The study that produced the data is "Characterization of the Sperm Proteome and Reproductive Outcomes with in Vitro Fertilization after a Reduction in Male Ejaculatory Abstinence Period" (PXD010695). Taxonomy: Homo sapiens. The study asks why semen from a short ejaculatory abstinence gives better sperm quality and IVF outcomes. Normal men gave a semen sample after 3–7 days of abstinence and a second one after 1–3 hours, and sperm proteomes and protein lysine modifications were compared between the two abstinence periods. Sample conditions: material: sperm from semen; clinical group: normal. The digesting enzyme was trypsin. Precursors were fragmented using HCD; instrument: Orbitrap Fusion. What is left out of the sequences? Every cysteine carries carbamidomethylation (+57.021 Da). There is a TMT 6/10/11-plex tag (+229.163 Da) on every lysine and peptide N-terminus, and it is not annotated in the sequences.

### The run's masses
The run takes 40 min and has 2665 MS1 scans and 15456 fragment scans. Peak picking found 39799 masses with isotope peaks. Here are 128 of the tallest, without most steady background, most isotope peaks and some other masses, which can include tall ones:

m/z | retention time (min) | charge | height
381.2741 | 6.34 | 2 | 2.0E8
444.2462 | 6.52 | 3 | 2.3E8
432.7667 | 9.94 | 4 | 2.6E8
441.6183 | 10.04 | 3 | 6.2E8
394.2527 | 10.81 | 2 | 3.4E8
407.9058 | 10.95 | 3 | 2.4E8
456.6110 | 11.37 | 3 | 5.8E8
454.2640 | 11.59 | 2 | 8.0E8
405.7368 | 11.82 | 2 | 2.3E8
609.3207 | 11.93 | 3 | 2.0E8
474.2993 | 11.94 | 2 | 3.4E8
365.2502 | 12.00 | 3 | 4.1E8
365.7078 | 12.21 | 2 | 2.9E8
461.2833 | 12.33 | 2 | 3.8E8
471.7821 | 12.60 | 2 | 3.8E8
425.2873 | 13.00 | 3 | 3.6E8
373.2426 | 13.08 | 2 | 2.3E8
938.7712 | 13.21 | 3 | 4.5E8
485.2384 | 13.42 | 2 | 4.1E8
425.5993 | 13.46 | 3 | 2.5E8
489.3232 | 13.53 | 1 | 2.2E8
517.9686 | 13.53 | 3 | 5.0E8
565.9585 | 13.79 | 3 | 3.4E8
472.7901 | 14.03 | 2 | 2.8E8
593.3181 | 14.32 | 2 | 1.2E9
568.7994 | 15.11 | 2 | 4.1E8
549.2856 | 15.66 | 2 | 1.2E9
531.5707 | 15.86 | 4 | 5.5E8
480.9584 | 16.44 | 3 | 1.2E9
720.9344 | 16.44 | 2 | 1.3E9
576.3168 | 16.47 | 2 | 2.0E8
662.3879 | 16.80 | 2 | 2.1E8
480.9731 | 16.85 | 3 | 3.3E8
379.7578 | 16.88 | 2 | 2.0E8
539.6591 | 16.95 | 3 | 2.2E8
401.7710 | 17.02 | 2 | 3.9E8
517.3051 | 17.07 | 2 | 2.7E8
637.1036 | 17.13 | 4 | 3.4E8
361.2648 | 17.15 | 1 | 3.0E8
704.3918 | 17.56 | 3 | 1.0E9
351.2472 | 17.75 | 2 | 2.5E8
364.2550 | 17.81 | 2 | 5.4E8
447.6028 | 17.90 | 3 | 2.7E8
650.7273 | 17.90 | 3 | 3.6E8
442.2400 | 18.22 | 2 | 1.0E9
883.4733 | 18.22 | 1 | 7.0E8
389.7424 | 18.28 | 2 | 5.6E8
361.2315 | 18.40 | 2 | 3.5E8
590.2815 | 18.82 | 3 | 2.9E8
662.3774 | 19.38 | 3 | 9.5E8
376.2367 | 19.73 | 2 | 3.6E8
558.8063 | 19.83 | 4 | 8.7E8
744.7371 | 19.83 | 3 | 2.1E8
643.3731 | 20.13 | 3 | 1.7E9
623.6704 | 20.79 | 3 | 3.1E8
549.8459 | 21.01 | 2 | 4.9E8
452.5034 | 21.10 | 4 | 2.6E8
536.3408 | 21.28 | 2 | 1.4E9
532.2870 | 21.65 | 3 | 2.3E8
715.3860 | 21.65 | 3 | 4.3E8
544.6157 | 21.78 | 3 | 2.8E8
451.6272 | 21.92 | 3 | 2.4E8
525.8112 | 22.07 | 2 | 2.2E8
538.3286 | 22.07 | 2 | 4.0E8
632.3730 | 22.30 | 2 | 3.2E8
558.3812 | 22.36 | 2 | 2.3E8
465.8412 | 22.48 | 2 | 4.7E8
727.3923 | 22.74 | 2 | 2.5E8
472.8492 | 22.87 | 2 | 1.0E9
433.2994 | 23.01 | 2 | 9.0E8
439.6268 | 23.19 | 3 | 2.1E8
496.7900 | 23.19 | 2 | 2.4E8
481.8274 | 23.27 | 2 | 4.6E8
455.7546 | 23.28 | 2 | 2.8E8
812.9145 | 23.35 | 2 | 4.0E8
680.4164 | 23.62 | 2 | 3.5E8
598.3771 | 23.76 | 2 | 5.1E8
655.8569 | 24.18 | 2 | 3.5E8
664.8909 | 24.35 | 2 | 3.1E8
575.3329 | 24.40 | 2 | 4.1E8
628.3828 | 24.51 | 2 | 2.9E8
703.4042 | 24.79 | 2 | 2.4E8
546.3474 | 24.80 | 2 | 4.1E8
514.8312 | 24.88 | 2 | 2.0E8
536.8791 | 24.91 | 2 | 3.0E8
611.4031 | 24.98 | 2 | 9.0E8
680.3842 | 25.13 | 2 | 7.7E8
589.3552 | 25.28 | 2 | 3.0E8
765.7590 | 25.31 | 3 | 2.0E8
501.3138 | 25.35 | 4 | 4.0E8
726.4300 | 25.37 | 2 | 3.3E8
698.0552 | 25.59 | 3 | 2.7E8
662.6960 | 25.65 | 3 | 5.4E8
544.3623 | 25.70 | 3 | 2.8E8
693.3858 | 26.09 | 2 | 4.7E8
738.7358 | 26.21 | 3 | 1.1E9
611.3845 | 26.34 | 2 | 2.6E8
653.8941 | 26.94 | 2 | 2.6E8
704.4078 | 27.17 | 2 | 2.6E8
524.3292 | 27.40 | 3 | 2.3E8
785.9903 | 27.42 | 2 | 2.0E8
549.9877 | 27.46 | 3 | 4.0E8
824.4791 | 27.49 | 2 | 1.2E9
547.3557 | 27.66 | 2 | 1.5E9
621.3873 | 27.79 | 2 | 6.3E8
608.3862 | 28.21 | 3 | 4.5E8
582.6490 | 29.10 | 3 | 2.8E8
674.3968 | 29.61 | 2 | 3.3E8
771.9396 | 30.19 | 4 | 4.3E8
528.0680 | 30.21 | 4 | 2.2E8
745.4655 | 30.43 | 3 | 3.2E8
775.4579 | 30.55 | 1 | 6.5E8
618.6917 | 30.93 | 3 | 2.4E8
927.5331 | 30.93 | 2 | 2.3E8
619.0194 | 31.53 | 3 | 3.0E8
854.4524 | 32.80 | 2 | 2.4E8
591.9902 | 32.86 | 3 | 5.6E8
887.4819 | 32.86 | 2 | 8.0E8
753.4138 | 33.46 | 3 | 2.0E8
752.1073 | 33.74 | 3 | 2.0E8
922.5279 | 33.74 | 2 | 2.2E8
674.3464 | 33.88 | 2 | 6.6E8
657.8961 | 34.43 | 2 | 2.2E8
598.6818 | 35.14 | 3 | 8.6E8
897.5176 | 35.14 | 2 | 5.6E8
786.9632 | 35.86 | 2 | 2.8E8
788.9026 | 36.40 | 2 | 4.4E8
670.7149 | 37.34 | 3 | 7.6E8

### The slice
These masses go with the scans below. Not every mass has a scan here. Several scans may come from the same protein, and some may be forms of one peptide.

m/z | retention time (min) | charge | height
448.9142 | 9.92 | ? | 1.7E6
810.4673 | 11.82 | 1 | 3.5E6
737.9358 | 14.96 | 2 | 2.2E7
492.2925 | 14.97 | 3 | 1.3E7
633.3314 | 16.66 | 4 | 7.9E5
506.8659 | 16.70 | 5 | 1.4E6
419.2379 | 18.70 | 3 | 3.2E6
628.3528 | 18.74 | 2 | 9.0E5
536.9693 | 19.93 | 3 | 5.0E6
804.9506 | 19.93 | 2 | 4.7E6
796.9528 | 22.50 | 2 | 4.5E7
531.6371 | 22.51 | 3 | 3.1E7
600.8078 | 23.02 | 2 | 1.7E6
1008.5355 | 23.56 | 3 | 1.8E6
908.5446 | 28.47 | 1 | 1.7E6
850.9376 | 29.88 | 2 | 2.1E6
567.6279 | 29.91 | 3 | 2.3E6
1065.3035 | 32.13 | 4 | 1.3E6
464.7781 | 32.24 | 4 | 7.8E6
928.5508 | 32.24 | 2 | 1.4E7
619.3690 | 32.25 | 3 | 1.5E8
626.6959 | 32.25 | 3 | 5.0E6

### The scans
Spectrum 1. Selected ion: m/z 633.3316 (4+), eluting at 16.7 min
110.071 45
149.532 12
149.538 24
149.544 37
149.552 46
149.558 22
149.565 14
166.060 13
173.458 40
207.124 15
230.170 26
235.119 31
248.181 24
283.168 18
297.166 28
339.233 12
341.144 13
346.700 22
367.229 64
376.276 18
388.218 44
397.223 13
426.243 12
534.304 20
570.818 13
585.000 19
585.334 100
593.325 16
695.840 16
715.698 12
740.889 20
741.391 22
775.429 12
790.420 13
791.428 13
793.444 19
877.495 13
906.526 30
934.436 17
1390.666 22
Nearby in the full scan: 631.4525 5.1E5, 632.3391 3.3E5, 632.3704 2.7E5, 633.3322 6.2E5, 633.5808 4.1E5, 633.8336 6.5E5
Shortlist:
1. HPEVTLPHPDQVQTQHSHLT | 0.90
Peak annotations: 110.071 [imm. H], 207.124 [int(PH-CO)], 230.170 [tag ion], 235.119 [int(PH)], 297.166 [b3++], 339.233 [a1], 341.144 [int(PDQ)], 346.700 [b4++], 367.229 [b1], 388.218 [b5-H2O++], 397.223 [b5++], 570.818 [b8++], 593.325 [b3], 695.840 [y12++], 740.889 [b11++], 741.391 [b11++ 13C], 775.429 [b5-H2O], 790.420 [b12++], 793.444 [b5], 906.526 [b6], 934.436 [y8-NH3], 1390.666 [y12]

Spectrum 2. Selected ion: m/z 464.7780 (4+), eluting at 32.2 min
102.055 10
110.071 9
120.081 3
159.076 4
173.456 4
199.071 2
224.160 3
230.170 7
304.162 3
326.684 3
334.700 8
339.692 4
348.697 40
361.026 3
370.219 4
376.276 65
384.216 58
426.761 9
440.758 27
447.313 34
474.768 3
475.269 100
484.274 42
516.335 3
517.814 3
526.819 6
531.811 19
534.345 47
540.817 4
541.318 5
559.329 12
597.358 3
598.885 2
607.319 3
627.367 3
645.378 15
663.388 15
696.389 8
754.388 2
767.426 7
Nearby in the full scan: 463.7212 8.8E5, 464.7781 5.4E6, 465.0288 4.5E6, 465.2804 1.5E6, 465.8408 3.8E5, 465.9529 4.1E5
Shortlist:
1. DLTHAISILESAK | 0.99
Peak annotations: 102.055 [imm. E], 110.071 [imm. H], 159.076 [int(SA)], 224.160 [y2++], 230.170 [tag ion], 339.692 [b4-H2O++], 348.697 [b4++], 376.276 [y1], 384.216 [b5++], 440.758 [b6++], 447.313 [y2], 475.269 [b7-H2O++], 484.274 [b7++], 516.335 [y3-H2O], 531.811 [b8-H2O++], 534.345 [y3], 540.817 [b8++], 541.318 [b3-H2O], 559.329 [b3], 597.358 [b9++], 645.378 [y4-H2O], 663.388 [y4], 696.389 [b4], 767.426 [b5]

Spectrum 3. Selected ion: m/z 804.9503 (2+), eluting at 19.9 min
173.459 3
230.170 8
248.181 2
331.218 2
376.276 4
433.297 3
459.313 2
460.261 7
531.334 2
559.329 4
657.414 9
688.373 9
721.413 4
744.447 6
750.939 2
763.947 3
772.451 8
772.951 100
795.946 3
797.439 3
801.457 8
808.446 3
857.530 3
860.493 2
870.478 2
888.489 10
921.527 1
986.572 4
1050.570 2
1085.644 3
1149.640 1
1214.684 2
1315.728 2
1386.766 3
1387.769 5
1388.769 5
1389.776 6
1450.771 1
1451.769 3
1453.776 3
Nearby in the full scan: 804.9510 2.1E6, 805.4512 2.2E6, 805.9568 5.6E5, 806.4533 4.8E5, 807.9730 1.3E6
Shortlist:
1. TEVELSPTM[Oxidation]K | 0.99
Peak annotations: 230.170 [tag ion], 331.218 [b1], 376.276 [y1], 459.313 [y2-CH4SO], 460.261 [b2], 531.334 [a3], 559.329 [b3], 657.414 [y4-CH4SO], 688.373 [b4], 721.413 [y4], 744.447 [y5-CH4SO], 772.951 [parent-CH4SO++], 795.946 [parent-H2O++], 801.457 [b5], 808.446 [y5], 857.530 [y6-CH4SO], 860.493 [a6], 870.478 [b6-H2O], 888.489 [b6], 921.527 [y6], 986.572 [y7-CH4SO], 1050.570 [y7], 1085.644 [y8-CH4SO], 1149.640 [y8], 1214.684 [y9-CH4SO]

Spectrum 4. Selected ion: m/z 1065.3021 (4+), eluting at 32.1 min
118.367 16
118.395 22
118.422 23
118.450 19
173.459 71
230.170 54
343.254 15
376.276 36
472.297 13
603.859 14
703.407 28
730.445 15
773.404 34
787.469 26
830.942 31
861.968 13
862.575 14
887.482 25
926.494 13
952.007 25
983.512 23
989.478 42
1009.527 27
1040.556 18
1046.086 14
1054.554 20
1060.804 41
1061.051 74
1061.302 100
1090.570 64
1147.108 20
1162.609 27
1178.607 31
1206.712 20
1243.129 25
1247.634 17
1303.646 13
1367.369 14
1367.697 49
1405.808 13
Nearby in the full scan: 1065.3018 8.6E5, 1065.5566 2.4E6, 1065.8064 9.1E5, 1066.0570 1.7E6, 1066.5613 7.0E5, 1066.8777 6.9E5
Shortlist:
1. IEWDTDQWKIENYINESTEAQSEQKEK | 0.99
Peak annotations: 230.170 [tag ion], 343.254 [b1], 376.276 [y1], 472.297 [b2], 603.859 [y6++], 703.407 [y8++], 773.404 [b4], 830.942 [b9++], 861.968 [y11++], 862.575 [y3], 887.482 [b10++], 926.494 [y12++], 952.007 [b11++], 983.512 [y13++], 989.478 [b6], 1060.804 [parent-H2O++++], 1061.051 [parent-NH3++++], 1061.302 [parent-NH3++++ 13C], 1147.108 [b14++], 1162.609 [y23+++], 1178.607 [y16++], 1206.712 [y6], 1243.129 [y17++], 1303.646 [b17-NH3++], 1405.808 [y8]

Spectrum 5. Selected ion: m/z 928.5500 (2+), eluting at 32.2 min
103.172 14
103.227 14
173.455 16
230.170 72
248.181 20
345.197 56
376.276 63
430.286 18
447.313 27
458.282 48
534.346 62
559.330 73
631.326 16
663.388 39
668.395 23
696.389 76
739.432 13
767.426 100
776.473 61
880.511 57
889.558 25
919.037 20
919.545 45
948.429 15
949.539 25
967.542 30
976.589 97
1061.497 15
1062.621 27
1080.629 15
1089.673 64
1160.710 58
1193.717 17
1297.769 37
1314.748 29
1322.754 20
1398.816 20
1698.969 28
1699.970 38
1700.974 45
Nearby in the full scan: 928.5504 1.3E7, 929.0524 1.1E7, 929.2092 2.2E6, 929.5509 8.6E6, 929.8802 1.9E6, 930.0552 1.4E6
Same neutral mass as scan 2, at another charge and at about the same time. Recurring here: that scan's b3, b4, b5, y1, y2, y3 and y4.
Shortlist:
1. DLTHAISILESAK | 0.99
Peak annotations: 230.170 [tag ion], 345.197 [b1], 376.276 [y1], 430.286 [a2], 447.313 [y2], 458.282 [b2], 534.346 [y3], 559.330 [b3], 663.388 [y4], 668.395 [a4], 696.389 [b4], 739.432 [a5], 767.426 [b5], 776.473 [y5], 880.511 [b6], 889.558 [y6], 919.545 [parent-H2O++], 949.539 [b7-H2O], 967.542 [b7], 976.589 [y7], 1062.621 [b8-H2O], 1080.629 [b8], 1089.673 [y8], 1160.710 [y9], 1193.717 [b9], 1297.769 [y10], 1322.754 [b10], 1398.816 [y11]

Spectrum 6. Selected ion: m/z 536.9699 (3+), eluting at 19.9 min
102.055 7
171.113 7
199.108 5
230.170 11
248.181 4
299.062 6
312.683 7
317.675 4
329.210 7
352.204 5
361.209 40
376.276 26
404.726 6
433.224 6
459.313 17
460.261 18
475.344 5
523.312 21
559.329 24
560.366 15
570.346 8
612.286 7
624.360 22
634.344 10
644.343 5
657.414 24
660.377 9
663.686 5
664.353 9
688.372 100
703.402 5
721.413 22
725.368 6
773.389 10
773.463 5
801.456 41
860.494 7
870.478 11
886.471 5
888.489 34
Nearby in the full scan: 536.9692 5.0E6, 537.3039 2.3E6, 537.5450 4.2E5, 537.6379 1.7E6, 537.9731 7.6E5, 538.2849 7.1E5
Same neutral mass as scan 3, in a different charge state and at about the same time. Shared peaks include that scan's b2, b3, b4, b5, b6, y1 and y4.
Shortlist:
1. TEVELSPTM[Oxidation]K | 0.99
Peak annotations: 102.055 [imm. E], 171.113 [int(PT-CO)], 199.108 [int(PT)], 230.170 [tag ion], 312.683 [y3++], 329.210 [y4-CH4SO++], 352.204 [y4-H2O++], 361.209 [y4++], 376.276 [y1], 404.726 [y5++], 459.313 [y2-CH4SO], 460.261 [b2], 523.312 [y2], 559.329 [b3], 624.360 [y3], 657.414 [y4-CH4SO], 660.377 [a4], 688.372 [b4], 703.402 [y4-H2O], 721.413 [y4], 773.463 [a5], 801.456 [b5], 860.494 [a6], 870.478 [b6-H2O], 888.489 [b6]
Probable co-eluting peptide: TSPEELLNDHAR, 3+, precursor 537.61. Ions: 612.286 [y5], 644.343 [b4], 725.368 [y6], 773.389 [b5], 886.471 [b6]

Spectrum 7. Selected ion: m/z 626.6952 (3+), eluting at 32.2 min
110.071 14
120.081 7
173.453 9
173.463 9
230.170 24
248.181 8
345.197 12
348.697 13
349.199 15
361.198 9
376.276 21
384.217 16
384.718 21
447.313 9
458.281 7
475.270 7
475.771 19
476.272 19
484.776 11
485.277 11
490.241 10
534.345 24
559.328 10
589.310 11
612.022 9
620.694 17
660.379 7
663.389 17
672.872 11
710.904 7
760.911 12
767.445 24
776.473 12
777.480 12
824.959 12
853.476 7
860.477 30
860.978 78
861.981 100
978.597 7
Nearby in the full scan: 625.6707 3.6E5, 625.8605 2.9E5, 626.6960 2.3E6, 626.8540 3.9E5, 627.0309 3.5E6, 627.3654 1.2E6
Shortlist: unassigned

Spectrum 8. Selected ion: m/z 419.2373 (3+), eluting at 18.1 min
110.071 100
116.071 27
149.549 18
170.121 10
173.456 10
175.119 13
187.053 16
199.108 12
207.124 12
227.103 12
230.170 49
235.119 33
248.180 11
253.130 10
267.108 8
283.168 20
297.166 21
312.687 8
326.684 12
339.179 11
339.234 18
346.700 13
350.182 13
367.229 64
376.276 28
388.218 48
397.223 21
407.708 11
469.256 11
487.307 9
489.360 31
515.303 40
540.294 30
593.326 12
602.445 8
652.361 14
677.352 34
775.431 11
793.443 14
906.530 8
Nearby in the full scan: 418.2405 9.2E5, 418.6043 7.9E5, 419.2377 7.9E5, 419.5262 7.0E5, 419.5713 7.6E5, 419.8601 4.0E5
Against scan 1, the neutral mass is about 1274.61 Da lighter. The peaks in common include that scan's b1, b3, b3++, b4++, b5, b5++ and b6.
Shortlist:
1. HPEVTLPHP | 0.99
Peak annotations: 110.071 [imm. H], 116.071 [y1], 199.108 [int(PE-CO)], 227.103 [int(PE)], 230.170 [tag ion], 235.119 [y2-H2O], 253.130 [y2], 297.166 [b3++], 339.234 [a1], 346.700 [b4++], 350.182 [y3], 367.229 [b1], 388.218 [b5-H2O++], 397.223 [b5++], 593.326 [b3], 775.431 [b5-H2O], 793.443 [b5], 906.530 [b6]

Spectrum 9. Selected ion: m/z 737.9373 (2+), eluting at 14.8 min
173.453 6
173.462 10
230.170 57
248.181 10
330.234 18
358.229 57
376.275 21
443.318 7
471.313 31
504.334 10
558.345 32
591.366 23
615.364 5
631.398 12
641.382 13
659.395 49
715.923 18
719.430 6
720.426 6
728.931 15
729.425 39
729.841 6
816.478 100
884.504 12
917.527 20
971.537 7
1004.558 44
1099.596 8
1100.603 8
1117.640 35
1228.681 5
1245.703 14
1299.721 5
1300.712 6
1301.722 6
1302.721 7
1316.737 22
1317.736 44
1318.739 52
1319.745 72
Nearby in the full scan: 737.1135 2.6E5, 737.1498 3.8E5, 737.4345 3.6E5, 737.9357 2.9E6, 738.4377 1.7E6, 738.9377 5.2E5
Shortlist:
1. QLSTPQSQK | 0.99
Peak annotations: 230.170 [tag ion], 330.234 [a1], 358.229 [b1], 376.275 [y1], 443.318 [a2], 471.313 [b2], 504.334 [y2], 558.345 [b3], 591.366 [y3], 631.398 [a4], 641.382 [b4-H2O], 659.395 [b4], 719.430 [y4], 728.931 [parent-H2O++], 729.425 [parent-NH3++], 816.478 [y5], 884.504 [b6], 917.527 [y6], 971.537 [b7], 1004.558 [y7], 1099.596 [b8], 1100.603 [b8 13C], 1117.640 [y8]

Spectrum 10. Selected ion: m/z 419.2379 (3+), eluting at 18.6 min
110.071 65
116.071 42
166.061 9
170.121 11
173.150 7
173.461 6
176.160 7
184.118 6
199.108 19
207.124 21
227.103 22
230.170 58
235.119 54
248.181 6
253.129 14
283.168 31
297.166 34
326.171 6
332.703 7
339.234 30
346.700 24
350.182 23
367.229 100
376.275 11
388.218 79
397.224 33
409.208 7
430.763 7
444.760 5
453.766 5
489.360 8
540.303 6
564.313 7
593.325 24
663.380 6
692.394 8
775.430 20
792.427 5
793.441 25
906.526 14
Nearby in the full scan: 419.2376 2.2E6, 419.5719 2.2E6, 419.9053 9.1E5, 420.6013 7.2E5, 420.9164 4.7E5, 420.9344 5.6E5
The same precursor as scan 8. Shared peaks include that scan's b3++, b4++, b5, b5++, b6, y1, y2 and y3.
Shortlist:
1. HPEVTLPHP | 0.99
Peak annotations: 110.071 [imm. H], 116.071 [y1], 184.118 [b1++], 199.108 [int(PE-CO)], 227.103 [int(PE)], 230.170 [tag ion], 235.119 [y2-H2O], 253.129 [y2], 297.166 [b3++], 326.171 [int(PEV)], 339.234 [a1], 346.700 [b4++], 350.182 [y3], 367.229 [b1], 388.218 [b5-H2O++], 397.224 [b5++], 444.760 [b6-H2O++], 453.766 [b6++], 540.303 [int(PEVTL)], 564.313 [y5], 593.325 [b3], 663.380 [y6], 692.394 [b4], 775.430 [b5-H2O], 792.427 [y7], 793.441 [b5], 906.526 [b6]

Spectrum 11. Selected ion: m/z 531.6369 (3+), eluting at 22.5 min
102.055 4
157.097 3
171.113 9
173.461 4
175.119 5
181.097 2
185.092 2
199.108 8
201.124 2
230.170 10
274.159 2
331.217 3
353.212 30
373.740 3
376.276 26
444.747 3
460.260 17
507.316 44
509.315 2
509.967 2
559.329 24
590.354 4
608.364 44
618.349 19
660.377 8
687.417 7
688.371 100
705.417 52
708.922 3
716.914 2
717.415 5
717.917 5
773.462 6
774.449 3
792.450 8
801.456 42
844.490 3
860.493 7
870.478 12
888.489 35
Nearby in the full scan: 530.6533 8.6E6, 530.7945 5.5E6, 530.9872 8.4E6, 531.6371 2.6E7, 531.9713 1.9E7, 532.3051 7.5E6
Against scan 3, this peptide measures about 16.00 Da lighter. Shared peaks include that scan's b1, b2, b3, b4, b5, b6 and y1. Shifted by that mass: scan 3's y4 to 705.417, y5 to 792.450.
Shortlist:
1. TEVELSPTMK | 0.99
Peak annotations: 102.055 [imm. E], 157.097 [int(SP-CO)], 171.113 [int(PT-CO)], 181.097 [int(PT-H2O)], 185.092 [int(SP)], 199.108 [int(PT)], 201.124 [int(LS)], 230.170 [tag ion], 331.217 [b1], 353.212 [y4++], 376.276 [y1], 460.260 [b2], 507.316 [y2], 559.329 [b3], 590.354 [y3-H2O], 608.364 [y3], 660.377 [a4], 688.371 [b4], 705.417 [y4], 773.462 [a5], 792.450 [y5], 801.456 [b5], 860.493 [a6], 870.478 [b6-H2O], 888.489 [b6]

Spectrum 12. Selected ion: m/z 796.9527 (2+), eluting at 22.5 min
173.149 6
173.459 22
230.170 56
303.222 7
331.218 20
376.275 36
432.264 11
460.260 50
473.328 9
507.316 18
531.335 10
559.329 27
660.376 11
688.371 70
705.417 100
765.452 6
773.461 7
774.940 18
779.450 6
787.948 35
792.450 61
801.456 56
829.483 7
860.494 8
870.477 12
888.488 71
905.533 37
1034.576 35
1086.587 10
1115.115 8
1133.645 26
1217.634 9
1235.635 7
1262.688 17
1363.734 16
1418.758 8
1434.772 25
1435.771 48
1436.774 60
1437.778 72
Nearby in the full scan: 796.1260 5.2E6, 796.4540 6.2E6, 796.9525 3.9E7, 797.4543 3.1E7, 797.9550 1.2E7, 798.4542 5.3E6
The same neutral mass as scan 11, at another charge and at about the same time. Shared peaks include scan 11's b3, b4, b5, b6, y1, y2, y4 and y5.
Shortlist:
1. TEVELSPTMK | 0.99
Peak annotations: 230.170 [tag ion], 303.222 [a1], 331.218 [b1], 376.275 [y1], 432.264 [a2], 460.260 [b2], 507.316 [y2], 531.335 [a3], 559.329 [b3], 660.376 [a4], 688.371 [b4], 705.417 [y4], 773.461 [a5], 787.948 [parent-H2O++], 792.450 [y5], 801.456 [b5], 860.494 [a6], 870.477 [b6-H2O], 888.488 [b6], 905.533 [y6], 1034.576 [y7], 1086.587 [b8], 1133.645 [y8], 1217.634 [b9], 1262.688 [y9]

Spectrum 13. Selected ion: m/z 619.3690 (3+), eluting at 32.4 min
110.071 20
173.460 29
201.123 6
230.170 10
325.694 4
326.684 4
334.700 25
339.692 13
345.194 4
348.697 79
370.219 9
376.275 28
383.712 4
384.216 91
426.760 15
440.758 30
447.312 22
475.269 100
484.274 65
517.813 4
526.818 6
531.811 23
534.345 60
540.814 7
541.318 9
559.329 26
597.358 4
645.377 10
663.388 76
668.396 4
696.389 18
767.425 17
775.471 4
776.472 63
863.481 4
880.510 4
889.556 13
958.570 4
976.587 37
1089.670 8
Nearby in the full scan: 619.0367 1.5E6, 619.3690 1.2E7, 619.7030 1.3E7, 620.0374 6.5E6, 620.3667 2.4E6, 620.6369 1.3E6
Same neutral mass as scan 5, in a different charge state and at about the same time. Shared peaks include that scan's y1, y2, y3, y4, y5, y6, y7 and y8.
Shortlist:
1. DLTHAISILESAK | 0.99
Peak annotations: 110.071 [imm. H], 201.123 [int(IS)], 230.170 [tag ion], 339.692 [b4-H2O++], 345.194 [b1], 348.697 [b4++], 376.275 [y1], 384.216 [b5++], 440.758 [b6++], 447.312 [y2], 475.269 [b7-H2O++], 484.274 [b7++], 531.811 [b8-H2O++], 534.345 [y3], 540.814 [b8++], 541.318 [b3-H2O], 559.329 [b3], 597.358 [b9++], 645.377 [y4-H2O], 663.388 [y4], 668.396 [a4], 696.389 [b4], 767.425 [b5], 776.472 [y5], 880.510 [b6], 889.556 [y6], 958.570 [y7-H2O], 976.587 [y7], 1089.670 [y8]

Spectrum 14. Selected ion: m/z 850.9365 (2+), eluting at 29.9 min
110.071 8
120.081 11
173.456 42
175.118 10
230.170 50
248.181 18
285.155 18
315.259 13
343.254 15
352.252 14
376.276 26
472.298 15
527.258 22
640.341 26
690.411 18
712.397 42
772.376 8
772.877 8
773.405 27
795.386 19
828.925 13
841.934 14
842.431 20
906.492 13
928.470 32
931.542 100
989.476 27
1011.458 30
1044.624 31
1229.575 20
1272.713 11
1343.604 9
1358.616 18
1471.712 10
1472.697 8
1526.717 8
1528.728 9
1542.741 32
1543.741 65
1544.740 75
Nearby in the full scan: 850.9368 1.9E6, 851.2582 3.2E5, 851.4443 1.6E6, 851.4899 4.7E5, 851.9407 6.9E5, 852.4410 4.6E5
Relative to scan 4, the neutral mass is about 2557.32 Da lighter. Shared peaks include scan 4's b1, b2, b4 and y1.
Shortlist:
1. IEWDTDQWK, carrying a sodium ion in place of a proton (+21.982 Da) at an undetermined site | 0.90
Peak annotations: 230.170 [tag ion], 315.259 [a1], 343.254 [b1], 376.276 [y1], 472.298 [b2], 690.411 [y3], 773.405 [b4], 841.934 [parent-H2O++], 842.431 [parent-H2O++ 13C], 928.470 [y5], 1011.458 [b6], 1229.575 [y7], 1358.616 [y8]

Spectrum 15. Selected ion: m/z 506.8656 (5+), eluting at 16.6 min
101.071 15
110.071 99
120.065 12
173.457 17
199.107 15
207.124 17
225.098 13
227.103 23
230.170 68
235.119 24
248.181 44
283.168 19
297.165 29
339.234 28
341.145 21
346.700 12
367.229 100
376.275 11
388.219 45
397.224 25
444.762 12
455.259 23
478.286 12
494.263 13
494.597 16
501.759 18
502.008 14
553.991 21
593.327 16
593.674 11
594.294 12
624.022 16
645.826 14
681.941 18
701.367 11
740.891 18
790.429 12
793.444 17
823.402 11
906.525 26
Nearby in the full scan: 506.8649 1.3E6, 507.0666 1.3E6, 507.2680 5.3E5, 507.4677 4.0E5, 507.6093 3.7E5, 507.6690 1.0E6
Same neutral mass as scan 1, in a different charge state and at about the same time. Shared peaks include that scan's b3, b3++, b4++, b5, b5++, b6, b11++ and b12++.
Shortlist:
1. HPEVTLPHPDQVQTQHSHLT | 0.99
Peak annotations: 101.071 [imm. Q], 110.071 [imm. H], 120.065 [y1], 199.107 [int(PE-CO)], 207.124 [int(PH-CO)], 225.098 [int(HS)], 227.103 [int(PE)], 230.170 [tag ion], 235.119 [int(PH)], 297.165 [b3++], 339.234 [a1], 341.145 [int(PDQ)], 346.700 [b4++], 367.229 [b1], 388.219 [b5-H2O++], 397.224 [b5++], 444.762 [b6-H2O++], 494.263 [b11+++], 494.597 [b11+++ 13C], 593.327 [b3], 594.294 [y5], 740.891 [b11++], 790.429 [b12++], 793.444 [b5], 823.402 [y7], 906.525 [b6]

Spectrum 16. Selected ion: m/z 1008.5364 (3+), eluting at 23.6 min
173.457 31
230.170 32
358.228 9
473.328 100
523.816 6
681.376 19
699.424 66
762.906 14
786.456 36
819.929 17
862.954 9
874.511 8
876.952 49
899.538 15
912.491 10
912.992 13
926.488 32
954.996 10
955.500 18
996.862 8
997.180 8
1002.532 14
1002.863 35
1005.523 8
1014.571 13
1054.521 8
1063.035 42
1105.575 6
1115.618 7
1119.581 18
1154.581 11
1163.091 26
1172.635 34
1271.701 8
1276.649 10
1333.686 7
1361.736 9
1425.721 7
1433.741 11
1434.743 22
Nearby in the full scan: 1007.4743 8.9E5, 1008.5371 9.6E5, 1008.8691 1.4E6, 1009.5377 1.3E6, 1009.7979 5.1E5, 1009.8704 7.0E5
Shortlist:
1. QTETKWEYNNVGTDLSPEPK | 0.99
Peak annotations: 230.170 [tag ion], 358.228 [b1], 473.328 [y2], 523.816 [b5++], 681.376 [b7++], 699.424 [y4], 762.906 [b8++], 786.456 [y5], 819.929 [b9++], 876.952 [b10++], 899.538 [y6], 926.488 [b11++], 954.996 [b12++], 955.500 [b12++ 13C], 1002.532 [parent-H2O+++], 1002.863 [parent-NH3+++], 1005.523 [b13++], 1014.571 [y7], 1054.521 [b14-NH3++], 1063.035 [b14++], 1115.618 [y8], 1119.581 [b15++], 1154.581 [b16-NH3++], 1163.091 [b16++], 1172.635 [y9], 1271.701 [y10], 1333.686 [y19++], 1361.736 [b7]

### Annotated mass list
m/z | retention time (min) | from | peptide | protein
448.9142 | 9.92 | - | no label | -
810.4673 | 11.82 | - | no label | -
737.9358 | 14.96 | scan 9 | QLSTPQSQK | LRRC37A2 (or a close relative)
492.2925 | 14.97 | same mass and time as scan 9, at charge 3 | QLSTPQSQK | LRRC37A2 (or a close relative)
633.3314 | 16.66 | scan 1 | HPEVTLPHPDQVQTQHSHLT | LRRC37A2 (or a close relative)
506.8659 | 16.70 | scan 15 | HPEVTLPHPDQVQTQHSHLT | LRRC37A2 (or a close relative)
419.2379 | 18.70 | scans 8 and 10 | HPEVTLPHP | LRRC37A2 (or a close relative)
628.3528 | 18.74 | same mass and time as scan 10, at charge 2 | HPEVTLPHP | LRRC37A2 (or a close relative)
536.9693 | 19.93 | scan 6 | TEVELSPTM[Oxidation]K | LRRC37A2 (or a close relative)
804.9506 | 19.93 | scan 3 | TEVELSPTM[Oxidation]K | LRRC37A2 (or a close relative)
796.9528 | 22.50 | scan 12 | TEVELSPTMK | LRRC37A2 (or a close relative)
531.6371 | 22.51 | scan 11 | TEVELSPTMK | LRRC37A2 (or a close relative)
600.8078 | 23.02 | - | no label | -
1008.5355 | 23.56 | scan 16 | QTETKWEYNNVGTDLSPEPK | LRRC37A2 (or a close relative)
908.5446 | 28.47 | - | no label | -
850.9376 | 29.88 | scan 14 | IEWDTDQWK + a sodium ion in place of a proton (+21.982 Da) (site open) | LRRC37A2 (or a close relative)
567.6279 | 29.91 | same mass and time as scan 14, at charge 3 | IEWDTDQWK, carrying a sodium ion in place of a proton (+21.982 Da) at an undetermined site | LRRC37A2 (or a close relative)
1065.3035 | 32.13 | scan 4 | IEWDTDQWKIENYINESTEAQSEQKEK | LRRC37A2 (or a close relative)
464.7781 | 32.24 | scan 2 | DLTHAISILESAK | LRRC37A2 (or a close relative)
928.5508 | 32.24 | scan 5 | DLTHAISILESAK | LRRC37A2 (or a close relative)
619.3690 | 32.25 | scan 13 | DLTHAISILESAK | LRRC37A2 (or a close relative)
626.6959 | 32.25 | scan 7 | no label | -

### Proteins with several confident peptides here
- Scans 1, 2, 3, 4, 5, 6, 8, 9, 10, 11, 12, 13, 14, 15 and 16: 8 peptides of Leucine-rich repeat-containing protein 37A2 (LRRC37A2, A6NM11). These scans cover residues 169-177, 559-568, 640-659, 1274-1286, 1440-1459 and 1539-1565 of its 1700 residues. Each could also come from a close relative.